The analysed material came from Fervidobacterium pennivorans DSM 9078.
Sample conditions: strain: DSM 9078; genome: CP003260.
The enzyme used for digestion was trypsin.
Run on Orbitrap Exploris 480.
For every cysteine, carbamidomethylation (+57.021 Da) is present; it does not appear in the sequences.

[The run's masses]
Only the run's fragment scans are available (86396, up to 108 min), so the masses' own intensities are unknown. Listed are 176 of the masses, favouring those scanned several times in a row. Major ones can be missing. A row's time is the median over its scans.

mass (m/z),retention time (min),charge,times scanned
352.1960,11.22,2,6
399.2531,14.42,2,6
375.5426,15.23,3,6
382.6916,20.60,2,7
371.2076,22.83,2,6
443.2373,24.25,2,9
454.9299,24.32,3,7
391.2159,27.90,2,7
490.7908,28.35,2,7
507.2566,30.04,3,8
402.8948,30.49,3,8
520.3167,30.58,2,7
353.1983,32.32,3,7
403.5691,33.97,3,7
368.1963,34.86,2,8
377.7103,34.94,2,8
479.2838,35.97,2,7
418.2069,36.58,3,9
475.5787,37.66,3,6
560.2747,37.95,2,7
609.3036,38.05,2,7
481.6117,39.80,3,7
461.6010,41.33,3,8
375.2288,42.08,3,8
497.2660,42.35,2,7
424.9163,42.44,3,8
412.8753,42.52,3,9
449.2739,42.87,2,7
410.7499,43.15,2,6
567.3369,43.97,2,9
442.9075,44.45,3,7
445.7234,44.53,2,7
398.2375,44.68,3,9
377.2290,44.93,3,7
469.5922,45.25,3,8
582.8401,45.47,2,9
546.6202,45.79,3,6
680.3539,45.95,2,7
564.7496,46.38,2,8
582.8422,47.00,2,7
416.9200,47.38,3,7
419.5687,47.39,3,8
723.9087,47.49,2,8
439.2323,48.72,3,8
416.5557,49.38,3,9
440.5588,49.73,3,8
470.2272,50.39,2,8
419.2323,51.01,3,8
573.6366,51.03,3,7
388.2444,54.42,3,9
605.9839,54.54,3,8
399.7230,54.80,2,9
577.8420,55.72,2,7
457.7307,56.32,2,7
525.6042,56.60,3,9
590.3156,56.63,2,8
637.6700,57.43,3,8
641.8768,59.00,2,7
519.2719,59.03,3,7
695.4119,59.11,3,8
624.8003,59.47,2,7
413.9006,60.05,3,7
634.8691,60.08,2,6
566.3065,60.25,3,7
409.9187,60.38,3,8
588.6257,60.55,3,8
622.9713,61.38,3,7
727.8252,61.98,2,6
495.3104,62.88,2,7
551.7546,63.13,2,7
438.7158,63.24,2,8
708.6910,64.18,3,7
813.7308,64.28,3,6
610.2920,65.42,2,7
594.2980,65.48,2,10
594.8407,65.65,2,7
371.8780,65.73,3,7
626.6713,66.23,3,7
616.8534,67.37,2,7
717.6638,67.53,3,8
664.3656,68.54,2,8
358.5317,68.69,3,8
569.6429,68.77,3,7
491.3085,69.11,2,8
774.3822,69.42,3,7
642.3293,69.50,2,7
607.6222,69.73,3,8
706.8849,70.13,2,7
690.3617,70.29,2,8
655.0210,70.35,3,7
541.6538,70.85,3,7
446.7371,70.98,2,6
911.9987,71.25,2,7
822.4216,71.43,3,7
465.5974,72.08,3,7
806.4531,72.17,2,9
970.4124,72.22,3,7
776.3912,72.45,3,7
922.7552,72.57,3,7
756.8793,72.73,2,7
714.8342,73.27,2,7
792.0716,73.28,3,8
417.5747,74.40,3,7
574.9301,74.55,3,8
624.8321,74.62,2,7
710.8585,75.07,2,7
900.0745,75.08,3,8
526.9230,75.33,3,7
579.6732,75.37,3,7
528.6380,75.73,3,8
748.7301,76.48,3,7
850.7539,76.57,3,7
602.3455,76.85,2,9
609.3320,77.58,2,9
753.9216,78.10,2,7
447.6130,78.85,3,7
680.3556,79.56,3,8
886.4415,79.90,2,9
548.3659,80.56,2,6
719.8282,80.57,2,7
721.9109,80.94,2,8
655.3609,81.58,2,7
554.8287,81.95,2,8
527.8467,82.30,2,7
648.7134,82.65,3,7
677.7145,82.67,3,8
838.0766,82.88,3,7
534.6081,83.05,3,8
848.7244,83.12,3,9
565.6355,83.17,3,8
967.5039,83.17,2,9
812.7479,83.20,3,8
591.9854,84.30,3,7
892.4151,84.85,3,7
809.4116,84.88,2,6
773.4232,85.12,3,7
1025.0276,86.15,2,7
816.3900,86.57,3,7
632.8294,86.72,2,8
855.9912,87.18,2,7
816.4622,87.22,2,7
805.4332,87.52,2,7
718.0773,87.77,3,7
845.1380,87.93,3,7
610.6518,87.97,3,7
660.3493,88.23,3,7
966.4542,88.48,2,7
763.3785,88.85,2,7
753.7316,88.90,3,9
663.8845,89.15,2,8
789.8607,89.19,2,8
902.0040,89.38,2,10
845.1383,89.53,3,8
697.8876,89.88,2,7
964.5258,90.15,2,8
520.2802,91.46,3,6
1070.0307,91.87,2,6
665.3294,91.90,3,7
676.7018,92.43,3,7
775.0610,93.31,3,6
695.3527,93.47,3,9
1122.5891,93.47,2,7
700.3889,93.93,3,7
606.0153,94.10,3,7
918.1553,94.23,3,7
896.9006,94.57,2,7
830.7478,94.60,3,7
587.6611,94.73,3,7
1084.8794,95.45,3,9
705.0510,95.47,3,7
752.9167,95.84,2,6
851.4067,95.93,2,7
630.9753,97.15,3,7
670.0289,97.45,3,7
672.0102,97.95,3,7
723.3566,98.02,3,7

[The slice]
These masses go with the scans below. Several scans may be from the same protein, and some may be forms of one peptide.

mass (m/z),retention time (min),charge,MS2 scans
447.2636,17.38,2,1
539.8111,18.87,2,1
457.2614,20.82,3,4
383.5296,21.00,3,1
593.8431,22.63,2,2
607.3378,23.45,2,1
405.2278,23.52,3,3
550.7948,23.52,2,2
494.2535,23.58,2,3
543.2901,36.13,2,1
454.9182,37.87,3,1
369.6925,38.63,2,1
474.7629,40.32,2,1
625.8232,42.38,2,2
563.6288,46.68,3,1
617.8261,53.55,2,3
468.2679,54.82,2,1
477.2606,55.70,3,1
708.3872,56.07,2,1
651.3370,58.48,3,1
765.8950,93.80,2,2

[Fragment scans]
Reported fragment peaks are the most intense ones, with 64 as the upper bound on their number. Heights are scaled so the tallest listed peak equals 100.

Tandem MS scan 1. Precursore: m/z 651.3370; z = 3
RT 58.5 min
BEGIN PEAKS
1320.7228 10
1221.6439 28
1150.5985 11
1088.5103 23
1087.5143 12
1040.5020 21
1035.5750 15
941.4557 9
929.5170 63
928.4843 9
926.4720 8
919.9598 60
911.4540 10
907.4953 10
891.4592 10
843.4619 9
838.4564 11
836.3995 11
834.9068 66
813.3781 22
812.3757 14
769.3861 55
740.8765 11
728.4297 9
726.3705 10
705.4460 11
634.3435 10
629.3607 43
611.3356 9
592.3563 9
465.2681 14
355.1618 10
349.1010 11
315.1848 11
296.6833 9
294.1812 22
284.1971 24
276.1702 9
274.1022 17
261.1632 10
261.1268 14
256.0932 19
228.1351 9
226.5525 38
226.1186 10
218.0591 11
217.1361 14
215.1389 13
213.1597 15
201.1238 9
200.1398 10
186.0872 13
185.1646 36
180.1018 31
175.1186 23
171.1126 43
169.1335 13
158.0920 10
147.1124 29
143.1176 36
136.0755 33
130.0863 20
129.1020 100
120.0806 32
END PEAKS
Fragment annotation: 147.1124 y1 +K, 294.1812 y2 +F, 907.4953 y7, 1035.5750 y8 +K, 1150.5985 y9 +D, 1221.6439 y10 +A, 1320.7228 y11 +V, 740.8765 y12^2+ +C, 769.3861 y13^2+ +G, 834.9068 y14^2+ +M, 891.4592 y15^2+ +I, 919.9598 y16^2+ +G, 171.1126 b2 +IG, 284.1971 b3 +I, 129.1020 y1-18, 130.0863 y1-17, 276.1702 y2-18, 911.4540 y16-17^2+, 143.1176 a2, 349.1010 internal MGC, 120.0806 imm. F
Match: IGIMGCVADKEKENLFK [0.99]
From: tRNA-2-methylthio-N(6)-dimethylallyladenosine synthase (miaB, H9UAU4)

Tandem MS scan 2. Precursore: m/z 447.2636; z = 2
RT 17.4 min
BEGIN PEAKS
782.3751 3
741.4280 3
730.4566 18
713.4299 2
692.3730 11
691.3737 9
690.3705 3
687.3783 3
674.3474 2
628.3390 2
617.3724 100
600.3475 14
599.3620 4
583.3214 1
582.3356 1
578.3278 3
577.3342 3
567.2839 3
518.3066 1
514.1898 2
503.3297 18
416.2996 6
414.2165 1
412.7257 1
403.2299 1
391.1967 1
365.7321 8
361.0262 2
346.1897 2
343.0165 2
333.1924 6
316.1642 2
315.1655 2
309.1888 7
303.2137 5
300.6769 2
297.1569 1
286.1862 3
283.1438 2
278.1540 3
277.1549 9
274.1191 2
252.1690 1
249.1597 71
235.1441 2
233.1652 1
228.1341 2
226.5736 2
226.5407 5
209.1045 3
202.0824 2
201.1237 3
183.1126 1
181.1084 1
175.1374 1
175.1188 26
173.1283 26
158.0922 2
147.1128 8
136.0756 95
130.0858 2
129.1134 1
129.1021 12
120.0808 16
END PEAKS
Fragment annotation: 175.1188 y1 +R, 303.2137 y2 +K, 416.2996 y3 +I, 503.3297 y4 +S, 252.1690 y4^2+, 617.3724 y5 +N, 309.1888 y5^2+, 730.4566 y6 +I, 365.7321 y6^2+, 277.1549 b2 +YI, 391.1967 b3 +N, 158.0922 y1-17, 286.1862 y2-17, 599.3620 y5-18, 600.3475 y5-17, 300.6769 y5-17^2+, 713.4299 y6-17, 249.1597 a2, 173.1283 internal SI-28, 183.1126 internal SI-18, 201.1237 internal SI, 202.0824 internal NS, 228.1341 internal IN, 297.1569 internal INS-18, 315.1655 internal INS, 129.1134 imm. R, 136.0756 imm. Y
Match: YINSIKR [0.99]
From: Fructose-1,6-bisphosphatase (Ferpe_1596, H9UDR2)

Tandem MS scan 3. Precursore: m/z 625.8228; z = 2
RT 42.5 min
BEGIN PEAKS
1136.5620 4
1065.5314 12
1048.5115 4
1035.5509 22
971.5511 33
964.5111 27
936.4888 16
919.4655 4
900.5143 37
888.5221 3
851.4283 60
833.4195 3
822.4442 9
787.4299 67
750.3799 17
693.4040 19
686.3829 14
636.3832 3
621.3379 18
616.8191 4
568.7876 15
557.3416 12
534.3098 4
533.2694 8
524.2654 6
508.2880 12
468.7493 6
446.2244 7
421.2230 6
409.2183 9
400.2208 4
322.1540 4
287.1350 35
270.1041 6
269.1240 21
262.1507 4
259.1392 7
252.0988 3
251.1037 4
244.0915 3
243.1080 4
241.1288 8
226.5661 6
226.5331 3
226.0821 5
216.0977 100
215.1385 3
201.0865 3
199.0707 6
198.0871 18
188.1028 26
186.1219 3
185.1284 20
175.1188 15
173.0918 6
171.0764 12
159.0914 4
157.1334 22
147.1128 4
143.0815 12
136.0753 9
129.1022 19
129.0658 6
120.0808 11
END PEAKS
Fragment annotation: 175.1188 y1 +R, 322.1540 y2 +M[Oxidation], 421.2230 y3 +V, 534.3098 y4 +I, 621.3379 y5 +S, 750.3799 y6 +E, 851.4283 y7 +T, 964.5111 y8 +I, 1035.5509 y9 +A, 216.0977 b2 +NT, 287.1350 b3 +A, 400.2208 b4 +I, 557.3416 y5-64, 686.3829 y6-64, 787.4299 y7-64, 833.4195 y7-18, 900.5143 y8-64, 971.5511 y9-64, 198.0871 b2-18, 199.0707 b2-17, 269.1240 b3-18, 188.1028 a2, 259.1392 a3, 616.8191 prec-18^2+, 157.1334 internal AI-28, 173.0918 internal TA, 185.1284 internal AI, 215.1385 internal IT
Match: NTAITESIVM[Oxidation]R [0.99]
From: Fructose-1,6-bisphosphatase (Ferpe_1596, H9UDR2)

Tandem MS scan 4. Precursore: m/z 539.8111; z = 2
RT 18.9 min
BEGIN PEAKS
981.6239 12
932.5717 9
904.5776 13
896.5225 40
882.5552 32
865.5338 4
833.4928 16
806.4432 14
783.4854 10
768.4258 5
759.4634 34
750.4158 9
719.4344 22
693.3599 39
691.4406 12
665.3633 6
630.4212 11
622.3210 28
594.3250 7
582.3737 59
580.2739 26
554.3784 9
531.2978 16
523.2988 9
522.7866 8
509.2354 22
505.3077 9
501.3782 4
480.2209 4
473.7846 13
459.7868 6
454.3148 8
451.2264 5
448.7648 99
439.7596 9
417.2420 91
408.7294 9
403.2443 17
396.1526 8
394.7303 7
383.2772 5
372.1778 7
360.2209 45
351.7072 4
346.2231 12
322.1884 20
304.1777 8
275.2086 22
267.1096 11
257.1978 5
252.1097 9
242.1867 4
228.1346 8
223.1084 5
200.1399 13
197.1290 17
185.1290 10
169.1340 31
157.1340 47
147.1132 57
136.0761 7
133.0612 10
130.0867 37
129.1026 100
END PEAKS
Fragment annotation: 133.0612 y1 +N, 383.2772 b3 +RII, 454.3148 b4 +A, 582.3737 b5 +Q, 719.4344 b6 +H, 360.2209 b6^2+, 417.2420 b7^2+ +N, 473.7846 b8^2+ +L, 228.1346 y2-18, 480.2209 y4-17, 351.7072 b6-17^2+, 408.7294 b7-17^2+, 554.3784 a5, 691.4406 a6, 531.2978 prec-17^2+
Match: RIIAQHNLN [0.98]
From: Fructose-1,6-bisphosphatase (Ferpe_1596, H9UDR2)

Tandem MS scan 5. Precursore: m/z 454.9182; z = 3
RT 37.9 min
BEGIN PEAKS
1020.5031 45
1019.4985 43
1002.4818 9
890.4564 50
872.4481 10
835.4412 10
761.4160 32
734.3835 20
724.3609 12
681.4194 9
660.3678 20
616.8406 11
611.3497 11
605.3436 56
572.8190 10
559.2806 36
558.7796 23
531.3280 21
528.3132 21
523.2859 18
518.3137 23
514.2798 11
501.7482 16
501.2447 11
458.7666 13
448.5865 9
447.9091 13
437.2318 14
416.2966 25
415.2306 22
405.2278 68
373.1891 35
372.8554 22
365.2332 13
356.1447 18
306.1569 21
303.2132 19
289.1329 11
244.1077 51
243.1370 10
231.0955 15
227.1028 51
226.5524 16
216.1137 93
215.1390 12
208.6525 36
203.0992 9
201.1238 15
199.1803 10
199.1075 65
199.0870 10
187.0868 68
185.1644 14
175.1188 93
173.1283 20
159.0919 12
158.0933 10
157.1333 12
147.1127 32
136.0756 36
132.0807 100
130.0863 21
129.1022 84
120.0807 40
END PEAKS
Fragment annotation: 175.1188 y1 +R, 306.1569 y2 +M, 405.2278 y3 +V, 518.3137 y4 +I, 605.3436 y5 +S, 734.3835 y6 +E, 835.4412 y7 +T, 415.2306 b4, 528.3132 b5 +I, 158.0933 y1-17, 289.1329 y2-17, 611.3497 b6-18
Match: KNTAITESIVMR [0.99]
From: Fructose-1,6-bisphosphatase (Ferpe_1596, H9UDR2)

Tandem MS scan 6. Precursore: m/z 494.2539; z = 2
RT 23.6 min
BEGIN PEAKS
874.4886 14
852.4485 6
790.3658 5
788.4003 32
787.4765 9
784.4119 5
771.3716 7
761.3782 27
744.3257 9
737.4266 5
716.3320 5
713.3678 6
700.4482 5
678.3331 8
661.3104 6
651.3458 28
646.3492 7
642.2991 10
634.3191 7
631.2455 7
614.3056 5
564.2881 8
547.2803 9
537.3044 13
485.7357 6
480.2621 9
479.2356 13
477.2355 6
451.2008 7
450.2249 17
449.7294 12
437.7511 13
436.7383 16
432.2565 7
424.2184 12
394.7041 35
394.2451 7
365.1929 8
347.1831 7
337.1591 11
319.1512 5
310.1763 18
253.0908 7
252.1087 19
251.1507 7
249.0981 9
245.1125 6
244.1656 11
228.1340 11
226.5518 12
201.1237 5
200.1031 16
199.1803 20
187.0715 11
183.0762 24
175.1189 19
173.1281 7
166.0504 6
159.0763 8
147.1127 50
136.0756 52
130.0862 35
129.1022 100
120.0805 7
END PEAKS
Fragment annotation: 147.1127 y1 +K, 310.1763 y2 +Y, 424.2184 y3 +N, 537.3044 y4 +L, 651.3458 y5 +N, 788.4003 y6 +H, 394.7041 y6^2+, 200.1031 b2 +AQ, 337.1591 b3 +H, 451.2008 b4 +N, 564.2881 b5 +L, 678.3331 b6 +N, 129.1022 y1-18, 130.0862 y1-17, 634.3191 y5-17, 771.3716 y6-17, 450.2249 y7-17^2+, 183.0762 b2-17, 319.1512 b3-18, 661.3104 b6-17, 485.7357 prec-17^2+, 228.1340 internal NL, 252.1087 internal HN, 365.1929 internal HNL, 479.2356 internal HNLN, 136.0756 imm. Y
Match: AQHNLNYK [0.99]
From: Fructose-1,6-bisphosphatase (Ferpe_1596, H9UDR2)

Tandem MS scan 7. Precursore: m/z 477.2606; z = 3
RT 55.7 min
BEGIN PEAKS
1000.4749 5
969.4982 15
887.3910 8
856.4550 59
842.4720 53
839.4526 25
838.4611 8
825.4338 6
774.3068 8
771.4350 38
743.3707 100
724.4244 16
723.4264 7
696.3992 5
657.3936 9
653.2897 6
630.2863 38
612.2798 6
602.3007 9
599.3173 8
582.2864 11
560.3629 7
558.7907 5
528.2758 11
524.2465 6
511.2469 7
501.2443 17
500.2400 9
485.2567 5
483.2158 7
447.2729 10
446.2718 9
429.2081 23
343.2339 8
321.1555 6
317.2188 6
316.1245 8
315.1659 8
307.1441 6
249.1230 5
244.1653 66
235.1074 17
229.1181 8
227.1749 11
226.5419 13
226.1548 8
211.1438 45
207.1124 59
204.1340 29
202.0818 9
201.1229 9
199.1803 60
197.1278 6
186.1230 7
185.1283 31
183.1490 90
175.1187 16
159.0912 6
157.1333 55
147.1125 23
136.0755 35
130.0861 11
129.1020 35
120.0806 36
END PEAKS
Fragment annotation: 147.1125 y1 +K, 204.1340 y2 +G, 317.2188 y3 +I, 696.3992 y6 +HEL, 969.4982 y9 +EGS, 485.2567 y9^2+, 558.7907 y10^2+ +F, 602.3007 y11^2+ +S, 227.1749 b2 +II, 1000.4749 b9, 129.1020 y1-18, 130.0861 y1-17, 186.1230 y2-18, 199.1803 a2, 120.0806 imm. F
Match: IISFEGSHELIGK [0.99]
From: tRNA-2-methylthio-N(6)-dimethylallyladenosine synthase (miaB, H9UAU4)

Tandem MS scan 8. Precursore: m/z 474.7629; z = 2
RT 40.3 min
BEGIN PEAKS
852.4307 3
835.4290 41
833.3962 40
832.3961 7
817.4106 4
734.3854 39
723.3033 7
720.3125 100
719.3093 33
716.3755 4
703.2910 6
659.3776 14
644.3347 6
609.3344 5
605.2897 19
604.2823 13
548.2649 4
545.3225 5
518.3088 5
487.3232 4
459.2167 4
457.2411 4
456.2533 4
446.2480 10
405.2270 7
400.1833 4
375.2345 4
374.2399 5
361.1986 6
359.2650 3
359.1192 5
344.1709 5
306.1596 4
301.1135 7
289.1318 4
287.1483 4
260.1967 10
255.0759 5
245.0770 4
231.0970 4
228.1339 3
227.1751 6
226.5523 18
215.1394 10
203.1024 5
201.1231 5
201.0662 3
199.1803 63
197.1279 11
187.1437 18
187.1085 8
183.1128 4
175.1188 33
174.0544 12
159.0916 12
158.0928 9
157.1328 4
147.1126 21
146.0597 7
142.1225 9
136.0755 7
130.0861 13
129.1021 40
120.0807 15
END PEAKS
Relative to scan 5, this peptide measures about 414.22 Da lighter. Recurring here: that scan's y1, y2, y3, y4, y6 and y7.
Fragment annotation: 175.1188 y1 +R, 306.1596 y2 +M, 405.2270 y3 +V, 518.3088 y4 +I, 734.3854 y6 +ES, 835.4290 y7 +T, 215.1394 b2 +IT, 158.0928 y1-17, 289.1318 y2-17, 716.3755 y6-18, 817.4106 y7-18, 197.1279 b2-18, 187.1437 a2
Match: ITESIVMR [0.99]
From: Fructose-1,6-bisphosphatase (Ferpe_1596, H9UDR2)

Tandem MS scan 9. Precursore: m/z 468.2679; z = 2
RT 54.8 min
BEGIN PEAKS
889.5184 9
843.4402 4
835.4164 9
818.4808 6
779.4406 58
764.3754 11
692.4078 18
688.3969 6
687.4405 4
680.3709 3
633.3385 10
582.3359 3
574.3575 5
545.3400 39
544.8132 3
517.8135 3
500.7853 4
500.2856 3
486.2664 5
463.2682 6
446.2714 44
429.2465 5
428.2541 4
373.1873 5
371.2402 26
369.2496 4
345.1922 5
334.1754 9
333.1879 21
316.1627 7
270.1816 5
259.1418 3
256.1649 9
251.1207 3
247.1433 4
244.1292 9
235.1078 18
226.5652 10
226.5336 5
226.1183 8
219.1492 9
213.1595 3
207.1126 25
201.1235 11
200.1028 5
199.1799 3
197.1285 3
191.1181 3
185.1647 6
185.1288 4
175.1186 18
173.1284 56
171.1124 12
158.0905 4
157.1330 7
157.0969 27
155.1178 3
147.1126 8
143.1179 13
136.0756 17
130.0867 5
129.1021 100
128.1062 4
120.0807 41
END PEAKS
Fragment annotation: 175.1186 y1 +R, 333.1879 y3 +GT, 446.2714 y4 +I, 545.3400 y5 +V, 692.4078 y6 +F, 779.4406 y7 +S, 157.0969 b2 +GV, 244.1292 b3 +S, 158.0905 y1-17, 259.1418 y2-17, 316.1627 y3-17, 429.2465 y4-17, 226.1183 b3-18, 373.1873 b4-18, 129.1021 a2, 143.1179 internal IG-28, 171.1124 internal IG, 185.1647 internal VI-28, 207.1126 internal SF-28, 213.1595 internal VI, 219.1492 internal FV-28, 235.1078 internal SF, 247.1433 internal FV, 270.1816 internal VIG, 334.1754 internal VSF, 120.0807 imm. F
Match: GVSFVIGTR [0.99]
From: tRNA-2-methylthio-N(6)-dimethylallyladenosine synthase (miaB, H9UAU4)

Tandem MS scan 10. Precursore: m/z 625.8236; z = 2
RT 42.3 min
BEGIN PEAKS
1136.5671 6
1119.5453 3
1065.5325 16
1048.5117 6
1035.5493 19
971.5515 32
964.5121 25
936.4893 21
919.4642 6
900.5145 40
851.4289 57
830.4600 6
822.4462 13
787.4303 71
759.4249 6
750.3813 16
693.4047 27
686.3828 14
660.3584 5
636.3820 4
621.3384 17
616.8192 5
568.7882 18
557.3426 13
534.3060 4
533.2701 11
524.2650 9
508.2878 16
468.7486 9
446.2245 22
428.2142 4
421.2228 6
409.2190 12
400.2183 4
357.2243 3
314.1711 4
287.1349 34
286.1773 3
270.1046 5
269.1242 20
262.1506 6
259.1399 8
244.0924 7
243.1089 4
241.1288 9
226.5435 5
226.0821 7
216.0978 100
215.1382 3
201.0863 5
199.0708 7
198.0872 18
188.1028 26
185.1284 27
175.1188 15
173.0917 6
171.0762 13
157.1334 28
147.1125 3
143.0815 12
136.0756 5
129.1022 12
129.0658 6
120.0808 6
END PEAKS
Same precursor as scan 3 and at about the same time. The peaks in common include that scan's y1, y3, y4, y5, y6, y7, y8 and y9.
Fragment annotation: 175.1188 y1 +R, 421.2228 y3 +VM[Oxidation], 534.3060 y4 +I, 621.3384 y5 +S, 750.3813 y6 +E, 851.4289 y7 +T, 964.5121 y8 +I, 1035.5493 y9 +A, 216.0978 b2 +NT, 287.1349 b3 +A, 400.2183 b4 +I, 357.2243 y3-64, 557.3426 y5-64, 686.3828 y6-64, 787.4303 y7-64, 900.5145 y8-64, 971.5515 y9-64, 198.0872 b2-18, 199.0708 b2-17, 269.1242 b3-18, 270.1046 b3-17, 188.1028 a2, 259.1399 a3, 616.8192 prec-18^2+, 157.1334 internal AI-28, 173.0917 internal TA, 185.1284 internal AI, 215.1382 internal IT, 286.1773 internal TAI
Match: NTAITESIVM[Oxidation]R [0.99]
From: Fructose-1,6-bisphosphatase (Ferpe_1596, H9UDR2)

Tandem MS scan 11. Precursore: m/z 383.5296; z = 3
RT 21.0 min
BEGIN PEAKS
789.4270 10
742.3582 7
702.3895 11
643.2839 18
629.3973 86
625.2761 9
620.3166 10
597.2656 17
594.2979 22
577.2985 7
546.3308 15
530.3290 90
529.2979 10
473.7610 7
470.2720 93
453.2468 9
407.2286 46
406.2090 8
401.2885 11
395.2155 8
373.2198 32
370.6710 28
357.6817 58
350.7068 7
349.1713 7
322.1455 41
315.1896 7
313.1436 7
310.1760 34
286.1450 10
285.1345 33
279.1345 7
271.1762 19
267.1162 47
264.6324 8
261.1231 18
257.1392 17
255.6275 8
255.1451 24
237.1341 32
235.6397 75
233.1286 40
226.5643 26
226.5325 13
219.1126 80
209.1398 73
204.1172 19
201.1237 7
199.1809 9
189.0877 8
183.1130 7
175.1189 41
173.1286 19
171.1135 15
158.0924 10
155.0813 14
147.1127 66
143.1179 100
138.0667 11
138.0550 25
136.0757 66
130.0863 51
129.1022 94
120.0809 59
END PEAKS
Fragment annotation: 147.1127 y1 +K, 310.1760 y2 +Y, 407.2286 y3 +P, 204.1172 y3^2+, 285.1345 b2 +HF, 264.6324 b4^2+ +KD, 643.2839 b5 +D, 322.1455 b5^2+, 742.3582 b6 +V, 129.1022 y1-18, 130.0863 y1-17, 395.2155 b3-18, 255.6275 b4-18^2+, 625.2761 b5-18, 313.1436 b5-18^2+, 257.1392 a2, 120.0809 imm. F, 136.0757 imm. Y
Match: HFKDDVPYK [0.99]
From: tRNA-2-methylthio-N(6)-dimethylallyladenosine synthase (miaB, H9UAU4)

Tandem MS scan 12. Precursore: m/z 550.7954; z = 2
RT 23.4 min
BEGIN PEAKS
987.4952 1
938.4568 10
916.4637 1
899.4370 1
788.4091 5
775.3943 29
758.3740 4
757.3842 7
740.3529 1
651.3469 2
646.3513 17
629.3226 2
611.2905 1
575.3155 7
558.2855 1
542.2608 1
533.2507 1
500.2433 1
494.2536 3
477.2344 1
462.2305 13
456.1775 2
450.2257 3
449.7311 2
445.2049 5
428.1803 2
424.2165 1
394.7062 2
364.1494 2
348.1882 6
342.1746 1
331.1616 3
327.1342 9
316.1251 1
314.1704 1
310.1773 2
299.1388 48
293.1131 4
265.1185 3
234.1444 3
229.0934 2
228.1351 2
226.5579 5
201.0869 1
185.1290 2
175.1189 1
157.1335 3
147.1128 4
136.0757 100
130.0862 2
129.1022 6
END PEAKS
Against scan 6, the neutral mass is about 113.08 Da heavier. Shared peaks include scan 6's y1, y2, y3, y5, y6 and y6^2+.
Fragment annotation: 147.1128 y1 +K, 310.1773 y2 +Y, 424.2165 y3 +N, 651.3469 y5 +NL, 788.4091 y6 +H, 394.7062 y6^2+, 916.4637 y7 +Q, 987.4952 y8 +A, 494.2536 y8^2+, 185.1290 b2 +IA, 129.1022 y1-18, 130.0862 y1-17, 899.4370 y7-17, 450.2257 y7-17^2+, 157.1335 a2, 342.1746 internal NLN, 136.0757 imm. Y
Match: IAQHNLNYK [0.95]
From: Fructose-1,6-bisphosphatase (Ferpe_1596, H9UDR2)

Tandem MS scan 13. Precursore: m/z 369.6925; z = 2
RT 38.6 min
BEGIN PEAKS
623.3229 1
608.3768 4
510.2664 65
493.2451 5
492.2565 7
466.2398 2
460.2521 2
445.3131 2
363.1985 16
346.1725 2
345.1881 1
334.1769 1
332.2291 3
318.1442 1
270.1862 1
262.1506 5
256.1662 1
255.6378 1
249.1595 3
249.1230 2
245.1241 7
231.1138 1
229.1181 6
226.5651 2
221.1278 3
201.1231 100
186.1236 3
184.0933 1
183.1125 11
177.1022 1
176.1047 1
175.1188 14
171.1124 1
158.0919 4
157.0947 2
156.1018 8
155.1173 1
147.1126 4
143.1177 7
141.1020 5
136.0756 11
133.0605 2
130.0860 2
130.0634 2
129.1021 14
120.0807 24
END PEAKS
Fragment annotation: nothing assigned
Match: no confident match

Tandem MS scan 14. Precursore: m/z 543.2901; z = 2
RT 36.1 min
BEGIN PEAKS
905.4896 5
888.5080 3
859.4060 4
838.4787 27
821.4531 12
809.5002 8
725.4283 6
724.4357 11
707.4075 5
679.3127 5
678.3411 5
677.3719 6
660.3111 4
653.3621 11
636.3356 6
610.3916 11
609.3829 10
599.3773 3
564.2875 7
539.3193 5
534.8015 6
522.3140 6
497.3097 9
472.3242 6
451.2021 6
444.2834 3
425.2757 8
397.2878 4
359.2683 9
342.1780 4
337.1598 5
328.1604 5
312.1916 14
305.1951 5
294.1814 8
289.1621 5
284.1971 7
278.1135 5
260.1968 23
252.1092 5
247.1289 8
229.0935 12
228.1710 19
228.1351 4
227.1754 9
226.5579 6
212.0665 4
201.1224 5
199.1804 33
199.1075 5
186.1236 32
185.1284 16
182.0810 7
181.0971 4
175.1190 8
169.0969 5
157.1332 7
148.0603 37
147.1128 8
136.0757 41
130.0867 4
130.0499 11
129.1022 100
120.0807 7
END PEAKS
Fragment annotation: 182.0810 y1 +Y, 660.3111 y5, 859.4060 y7 +AQ, 227.1754 b2 +II, 677.3719 b6, 278.1135 y2-18, 199.1804 a2, 136.0757 imm. Y
Match: IIAQHNLNY [0.40]; else another sequence or form [0.60]
From: Fructose-1,6-bisphosphatase (Ferpe_1596, H9UDR2), if the peptide is right

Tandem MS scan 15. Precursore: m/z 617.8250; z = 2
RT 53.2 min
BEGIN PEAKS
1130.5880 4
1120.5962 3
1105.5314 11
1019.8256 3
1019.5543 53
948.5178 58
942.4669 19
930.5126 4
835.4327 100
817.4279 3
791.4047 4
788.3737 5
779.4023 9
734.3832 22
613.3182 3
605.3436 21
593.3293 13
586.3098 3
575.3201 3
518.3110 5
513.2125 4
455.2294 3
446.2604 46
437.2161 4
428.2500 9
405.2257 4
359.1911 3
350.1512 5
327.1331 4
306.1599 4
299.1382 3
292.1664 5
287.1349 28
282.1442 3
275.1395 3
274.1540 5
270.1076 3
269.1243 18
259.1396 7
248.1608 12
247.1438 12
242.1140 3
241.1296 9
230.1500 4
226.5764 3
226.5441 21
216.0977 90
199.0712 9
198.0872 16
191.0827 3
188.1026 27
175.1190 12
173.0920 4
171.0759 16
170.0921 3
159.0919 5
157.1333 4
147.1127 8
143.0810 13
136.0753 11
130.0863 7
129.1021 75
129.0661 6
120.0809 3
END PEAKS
Compared with scan 3, the neutral mass is about 16.00 Da lighter. Recurring here: scan 3's b2, b3 and y1. Shifted by that mass: scan 3's y2 to 306.1599, y3 to 405.2257, y4 to 518.3110, y5 to 605.3436, y6 to 734.3832.
Fragment annotation: 175.1190 y1 +R, 306.1599 y2 +M, 405.2257 y3 +V, 518.3110 y4 +I, 605.3436 y5 +S, 734.3832 y6 +E, 835.4327 y7 +T, 948.5178 y8 +I, 1019.5543 y9 +A, 1120.5962 y10 +T, 216.0977 b2 +NT, 287.1349 b3 +A, 817.4279 y7-18, 930.5126 y8-18, 198.0872 b2-18, 199.0712 b2-17, 269.1243 b3-18, 270.1076 b3-17, 188.1026 a2, 259.1396 a3, 173.0920 internal TA
Match: NTAITESIVMR [0.99]
From: Fructose-1,6-bisphosphatase (Ferpe_1596, H9UDR2)

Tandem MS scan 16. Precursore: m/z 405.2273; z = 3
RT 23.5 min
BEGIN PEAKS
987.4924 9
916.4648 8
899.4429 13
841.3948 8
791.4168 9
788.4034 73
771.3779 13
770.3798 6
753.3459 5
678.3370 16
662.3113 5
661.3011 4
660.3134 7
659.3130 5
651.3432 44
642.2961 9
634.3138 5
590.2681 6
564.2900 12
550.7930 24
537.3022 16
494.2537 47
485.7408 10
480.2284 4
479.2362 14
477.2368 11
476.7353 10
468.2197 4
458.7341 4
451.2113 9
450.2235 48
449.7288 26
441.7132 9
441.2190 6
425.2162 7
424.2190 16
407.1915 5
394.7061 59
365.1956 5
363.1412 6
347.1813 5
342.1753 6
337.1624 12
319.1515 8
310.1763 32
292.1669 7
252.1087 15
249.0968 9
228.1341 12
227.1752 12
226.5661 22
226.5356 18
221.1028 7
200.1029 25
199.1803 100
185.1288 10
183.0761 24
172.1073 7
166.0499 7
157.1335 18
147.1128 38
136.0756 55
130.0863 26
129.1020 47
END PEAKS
Against scan 12, the neutral mass is about 113.08 Da heavier. The peaks in common include that scan's y2, y3, y5, y6, y6^2+, y7, y8 and y8^2+.
Fragment annotation: 147.1128 y1 +K, 310.1763 y2 +Y, 424.2190 y3 +N, 537.3022 y4 +L, 651.3432 y5 +N, 788.4034 y6 +H, 394.7061 y6^2+, 916.4648 y7 +Q, 458.7341 y7^2+, 987.4924 y8 +A, 494.2537 y8^2+, 550.7930 y9^2+ +I, 227.1752 b2 +II, 129.1020 y1-18, 130.0863 y1-17, 292.1669 y2-18, 407.1915 y3-17, 634.3138 y5-17, 771.3779 y6-17, 899.4429 y7-17, 450.2235 y7-17^2+, 485.7408 y8-17^2+, 199.1803 a2, 157.1335 internal IA-28, 172.1073 internal AQ-28, 185.1288 internal IA, 200.1029 internal AQ, 228.1341 internal NL, 252.1087 internal HN, 337.1624 internal AQH, 342.1753 internal NLN, 365.1956 internal HNL, 479.2362 internal HNLN, 136.0756 imm. Y
Match: IIAQHNLNYK [0.99]
From: Fructose-1,6-bisphosphatase (Ferpe_1596, H9UDR2)

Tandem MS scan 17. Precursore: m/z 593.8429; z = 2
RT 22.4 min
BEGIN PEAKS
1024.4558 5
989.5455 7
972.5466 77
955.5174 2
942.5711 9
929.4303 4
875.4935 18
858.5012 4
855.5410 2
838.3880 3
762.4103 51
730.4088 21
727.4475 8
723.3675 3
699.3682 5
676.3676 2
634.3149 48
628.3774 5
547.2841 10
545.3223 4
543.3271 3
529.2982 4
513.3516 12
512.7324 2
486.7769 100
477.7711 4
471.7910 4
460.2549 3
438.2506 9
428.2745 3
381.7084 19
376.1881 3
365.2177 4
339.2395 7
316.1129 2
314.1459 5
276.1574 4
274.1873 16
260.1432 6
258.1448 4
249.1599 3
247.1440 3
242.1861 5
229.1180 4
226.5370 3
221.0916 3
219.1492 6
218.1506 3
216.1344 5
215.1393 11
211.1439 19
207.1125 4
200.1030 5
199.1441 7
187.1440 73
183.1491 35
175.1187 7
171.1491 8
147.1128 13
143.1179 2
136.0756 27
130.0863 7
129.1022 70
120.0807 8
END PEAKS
Fragment annotation: 175.1187 y1 +R, 274.1873 y2 +V, 460.2549 y4 +GE, 547.2841 y5 +S, 634.3149 y6 +S, 762.4103 y7 +K, 381.7084 y7^2+, 875.4935 y8 +L, 438.2506 y8^2+, 972.5466 y9 +P, 486.7769 y9^2+, 215.1393 b2 +TI, 955.5174 y9-17, 477.7711 y9-18^2+, 187.1440 a2, 183.1491 internal IP-28, 211.1439 internal IP, 216.1344 internal KS, 229.1180 internal EV, 242.1861 internal LK, 339.2395 internal PLK
Match: TIPLKSSGEVR [0.99]
From: Fructose-1,6-bisphosphatase (Ferpe_1596, H9UDR2)

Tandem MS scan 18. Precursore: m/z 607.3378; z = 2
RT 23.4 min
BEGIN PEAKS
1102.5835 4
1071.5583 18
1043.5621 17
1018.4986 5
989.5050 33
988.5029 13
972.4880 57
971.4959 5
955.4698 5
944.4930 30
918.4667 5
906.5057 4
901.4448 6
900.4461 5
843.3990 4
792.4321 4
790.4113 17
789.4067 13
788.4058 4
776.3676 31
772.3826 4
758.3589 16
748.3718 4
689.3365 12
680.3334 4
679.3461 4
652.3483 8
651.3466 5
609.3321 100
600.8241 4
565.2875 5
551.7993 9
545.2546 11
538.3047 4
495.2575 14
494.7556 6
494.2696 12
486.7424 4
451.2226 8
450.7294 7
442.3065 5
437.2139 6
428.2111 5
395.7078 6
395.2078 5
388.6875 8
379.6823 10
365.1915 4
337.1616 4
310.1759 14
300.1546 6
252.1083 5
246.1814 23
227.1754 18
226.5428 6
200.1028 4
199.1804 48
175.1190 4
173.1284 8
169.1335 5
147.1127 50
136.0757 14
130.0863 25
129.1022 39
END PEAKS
Same neutral mass as scan 16, in a different charge state and at about the same time. Shared peaks include that scan's b2, y1, y2, y5 and y6.
Fragment annotation: 147.1127 y1 +K, 310.1759 y2 +Y, 651.3466 y5 +NLN, 788.4058 y6 +H, 227.1754 b2 +II, 129.1022 y1-18, 130.0863 y1-17, 199.1804 a2, 337.1616 internal AQH, 365.1915 internal HNL, 136.0757 imm. Y
Match: IIAQHNLNYK [0.99]
From: Fructose-1,6-bisphosphatase (Ferpe_1596, H9UDR2)

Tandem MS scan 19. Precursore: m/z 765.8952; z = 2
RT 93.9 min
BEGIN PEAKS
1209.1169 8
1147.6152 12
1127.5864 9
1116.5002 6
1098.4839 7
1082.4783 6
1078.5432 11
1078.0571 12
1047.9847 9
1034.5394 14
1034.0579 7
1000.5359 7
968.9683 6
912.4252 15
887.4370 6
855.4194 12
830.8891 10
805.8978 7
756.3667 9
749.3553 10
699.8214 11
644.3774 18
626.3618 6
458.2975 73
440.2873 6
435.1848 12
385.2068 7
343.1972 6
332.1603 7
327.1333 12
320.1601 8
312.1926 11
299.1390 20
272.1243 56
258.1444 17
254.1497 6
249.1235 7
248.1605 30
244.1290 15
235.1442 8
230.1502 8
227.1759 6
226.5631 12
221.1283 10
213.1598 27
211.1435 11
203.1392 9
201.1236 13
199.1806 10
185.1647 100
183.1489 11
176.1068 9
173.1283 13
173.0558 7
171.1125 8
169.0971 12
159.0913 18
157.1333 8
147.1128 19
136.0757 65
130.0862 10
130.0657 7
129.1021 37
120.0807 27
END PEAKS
Fragment annotation: nothing assigned
Match: no reliable match

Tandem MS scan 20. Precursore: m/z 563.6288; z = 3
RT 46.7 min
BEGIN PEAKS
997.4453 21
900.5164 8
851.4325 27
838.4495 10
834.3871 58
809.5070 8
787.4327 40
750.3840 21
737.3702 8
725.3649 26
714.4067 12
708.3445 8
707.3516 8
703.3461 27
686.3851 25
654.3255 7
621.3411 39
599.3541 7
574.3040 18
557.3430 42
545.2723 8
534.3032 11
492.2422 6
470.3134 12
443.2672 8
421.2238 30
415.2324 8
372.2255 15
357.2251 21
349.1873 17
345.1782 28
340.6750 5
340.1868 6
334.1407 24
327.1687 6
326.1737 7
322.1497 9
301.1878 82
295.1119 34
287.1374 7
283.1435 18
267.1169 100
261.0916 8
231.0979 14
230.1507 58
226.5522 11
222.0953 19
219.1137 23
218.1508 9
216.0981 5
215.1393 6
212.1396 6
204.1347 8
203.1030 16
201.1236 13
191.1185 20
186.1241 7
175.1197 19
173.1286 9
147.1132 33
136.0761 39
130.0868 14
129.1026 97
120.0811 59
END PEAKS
Compared with scan 10, the neutral mass is about 438.23 Da heavier. Recurring here: scan 10's y1, y3, y4, y5, y6 and y7. Shifted by that mass: scan 10's b2 to 654.3255 (b5 here), b3 to 725.3649 (b6 here), b4 to 838.4495 (b7 here).
Fragment annotation: 175.1197 y1 +R, 421.2238 y3 +VM[Oxidation], 534.3032 y4 +I, 621.3411 y5 +S, 750.3840 y6 +E, 851.4325 y7 +T, 654.3255 b5, 725.3649 b6 +A, 838.4495 b7 +I, 357.2251 y3-64, 470.3134 y4-64, 557.3430 y5-64, 686.3851 y6-64, 787.4327 y7-64, 900.5164 y8-64, 707.3516 b6-18, 708.3445 b6-17, 283.1435 a2, 287.1374 internal NTA, 415.2324 internal KNTA, 120.0811 imm. F, 136.0761 imm. Y
Match: FYKNTAITESIVM[Oxidation]R [0.99]
From: Fructose-1,6-bisphosphatase (Ferpe_1596, H9UDR2)

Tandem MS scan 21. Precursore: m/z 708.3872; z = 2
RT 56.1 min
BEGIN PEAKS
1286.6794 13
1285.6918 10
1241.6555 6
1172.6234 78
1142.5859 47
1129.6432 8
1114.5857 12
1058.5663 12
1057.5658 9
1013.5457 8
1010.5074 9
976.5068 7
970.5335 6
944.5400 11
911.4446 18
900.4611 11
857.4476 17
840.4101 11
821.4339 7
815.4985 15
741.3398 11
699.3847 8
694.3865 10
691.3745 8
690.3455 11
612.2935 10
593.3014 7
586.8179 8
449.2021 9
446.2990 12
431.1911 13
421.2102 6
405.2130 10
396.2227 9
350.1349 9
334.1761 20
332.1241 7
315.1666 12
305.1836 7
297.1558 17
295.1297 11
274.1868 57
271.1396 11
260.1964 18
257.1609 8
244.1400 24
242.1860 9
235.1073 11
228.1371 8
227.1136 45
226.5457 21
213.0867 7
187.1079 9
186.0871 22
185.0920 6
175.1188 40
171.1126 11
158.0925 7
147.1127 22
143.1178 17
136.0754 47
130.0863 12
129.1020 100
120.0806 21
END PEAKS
Fragment annotation: 175.1188 y1 +R, 274.1868 y2 +V, 815.4985 y7, 944.5400 y8 +E, 1172.6234 y10 +PM, 586.8179 y10^2+, 244.1400 b2 +SR, 900.4611 b8, 1013.5457 b9 +L, 1142.5859 b10 +E, 1241.6555 b11 +V, 158.0925 y1-17, 257.1609 y2-17, 1057.5658 y9-18, 227.1136 b2-17, 1114.5857 a10, 699.3847 prec-18^2+, 1058.5663 y9-18 13C
Match: SRPMESVLLEVR [0.99]
From: tRNA-2-methylthio-N(6)-dimethylallyladenosine synthase (miaB, H9UAU4)

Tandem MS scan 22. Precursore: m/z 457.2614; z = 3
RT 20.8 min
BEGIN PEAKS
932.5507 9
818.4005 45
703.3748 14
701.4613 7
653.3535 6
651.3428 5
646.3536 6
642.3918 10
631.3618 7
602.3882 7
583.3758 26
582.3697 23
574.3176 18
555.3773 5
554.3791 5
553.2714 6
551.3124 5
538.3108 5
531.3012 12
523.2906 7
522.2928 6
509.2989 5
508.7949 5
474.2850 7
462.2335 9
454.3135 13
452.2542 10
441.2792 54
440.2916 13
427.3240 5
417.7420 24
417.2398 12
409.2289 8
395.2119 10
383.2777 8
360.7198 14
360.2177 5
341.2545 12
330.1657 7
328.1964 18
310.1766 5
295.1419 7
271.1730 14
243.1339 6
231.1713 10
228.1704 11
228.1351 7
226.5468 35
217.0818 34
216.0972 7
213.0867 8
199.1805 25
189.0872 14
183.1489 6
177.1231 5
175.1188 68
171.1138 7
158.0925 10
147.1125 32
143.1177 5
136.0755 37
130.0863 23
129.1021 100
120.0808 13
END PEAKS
Relative to scan 18, the neutral mass is about 156.10 Da heavier. Shared peaks include scan 18's y1, y2 and y5. Shifted by that mass: that scan's b2 to 383.2777 (b3 here).
Fragment annotation: 147.1125 y1 +K, 310.1766 y2 +Y, 651.3428 y5 +NLN, 383.2777 b3 +RII, 454.3135 b4 +A, 582.3697 b5 +Q, 360.2177 b6^2+ +H, 417.2398 b7^2+ +N, 129.1021 y1-18, 130.0863 y1-17, 522.2928 b9-17^2+, 554.3791 a5, 136.0755 imm. Y
Match: RIIAQHNLNYK [0.99]
From: Fructose-1,6-bisphosphatase (Ferpe_1596, H9UDR2)

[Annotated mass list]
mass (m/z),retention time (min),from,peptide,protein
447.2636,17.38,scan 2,YINSIKR,"Fructose-1,6-bisphosphatase (H9UDR2)"
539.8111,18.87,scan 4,RIIAQHNLN,"Fructose-1,6-bisphosphatase (H9UDR2)"
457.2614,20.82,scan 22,RIIAQHNLNYK,"Fructose-1,6-bisphosphatase (H9UDR2)"
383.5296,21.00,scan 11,HFKDDVPYK,miaB
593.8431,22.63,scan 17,TIPLKSSGEVR,"Fructose-1,6-bisphosphatase (H9UDR2)"
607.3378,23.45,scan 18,IIAQHNLNYK,"Fructose-1,6-bisphosphatase (H9UDR2)"
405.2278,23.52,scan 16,IIAQHNLNYK,"Fructose-1,6-bisphosphatase (H9UDR2)"
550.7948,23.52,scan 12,IAQHNLNYK,"Fructose-1,6-bisphosphatase (H9UDR2)"
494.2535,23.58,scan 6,AQHNLNYK,"Fructose-1,6-bisphosphatase (H9UDR2)"
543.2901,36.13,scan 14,IIAQHNLNY (only a guess),"Fructose-1,6-bisphosphatase (H9UDR2), if the peptide is right"
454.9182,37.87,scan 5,KNTAITESIVMR,"Fructose-1,6-bisphosphatase (H9UDR2)"
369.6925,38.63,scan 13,no label,-
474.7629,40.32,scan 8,ITESIVMR,"Fructose-1,6-bisphosphatase (H9UDR2)"
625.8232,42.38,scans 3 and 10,NTAITESIVM[Oxidation]R,"Fructose-1,6-bisphosphatase (H9UDR2)"
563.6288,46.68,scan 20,FYKNTAITESIVM[Oxidation]R,"Fructose-1,6-bisphosphatase (H9UDR2)"
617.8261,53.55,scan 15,NTAITESIVMR,"Fructose-1,6-bisphosphatase (H9UDR2)"
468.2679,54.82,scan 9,GVSFVIGTR,miaB
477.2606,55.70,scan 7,IISFEGSHELIGK,miaB
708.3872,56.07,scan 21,SRPMESVLLEVR,miaB
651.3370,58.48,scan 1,IGIMGCVADKEKENLFK,miaB
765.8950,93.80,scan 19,no label,-

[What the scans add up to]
- Scans 1, 7, 9, 11 and 21: 5 peptides of tRNA-2-methylthio-N(6)-dimethylallyladenosine synthase (miaB, H9UAU4). These scans cover residues 70-86, 88-96, 164-175, 336-344 and 395-407 of its 430 residues.
- Scans 2, 3, 4, 5, 6, 8, 10, 12, 15, 16, 17, 18, 20 and 22: 11 peptides of Fructose-1,6-bisphosphatase (Ferpe_1596, H9UDR2). These scans cover residues 285-298 and 306-334 of its 334 residues. Scan 14 may belong here too.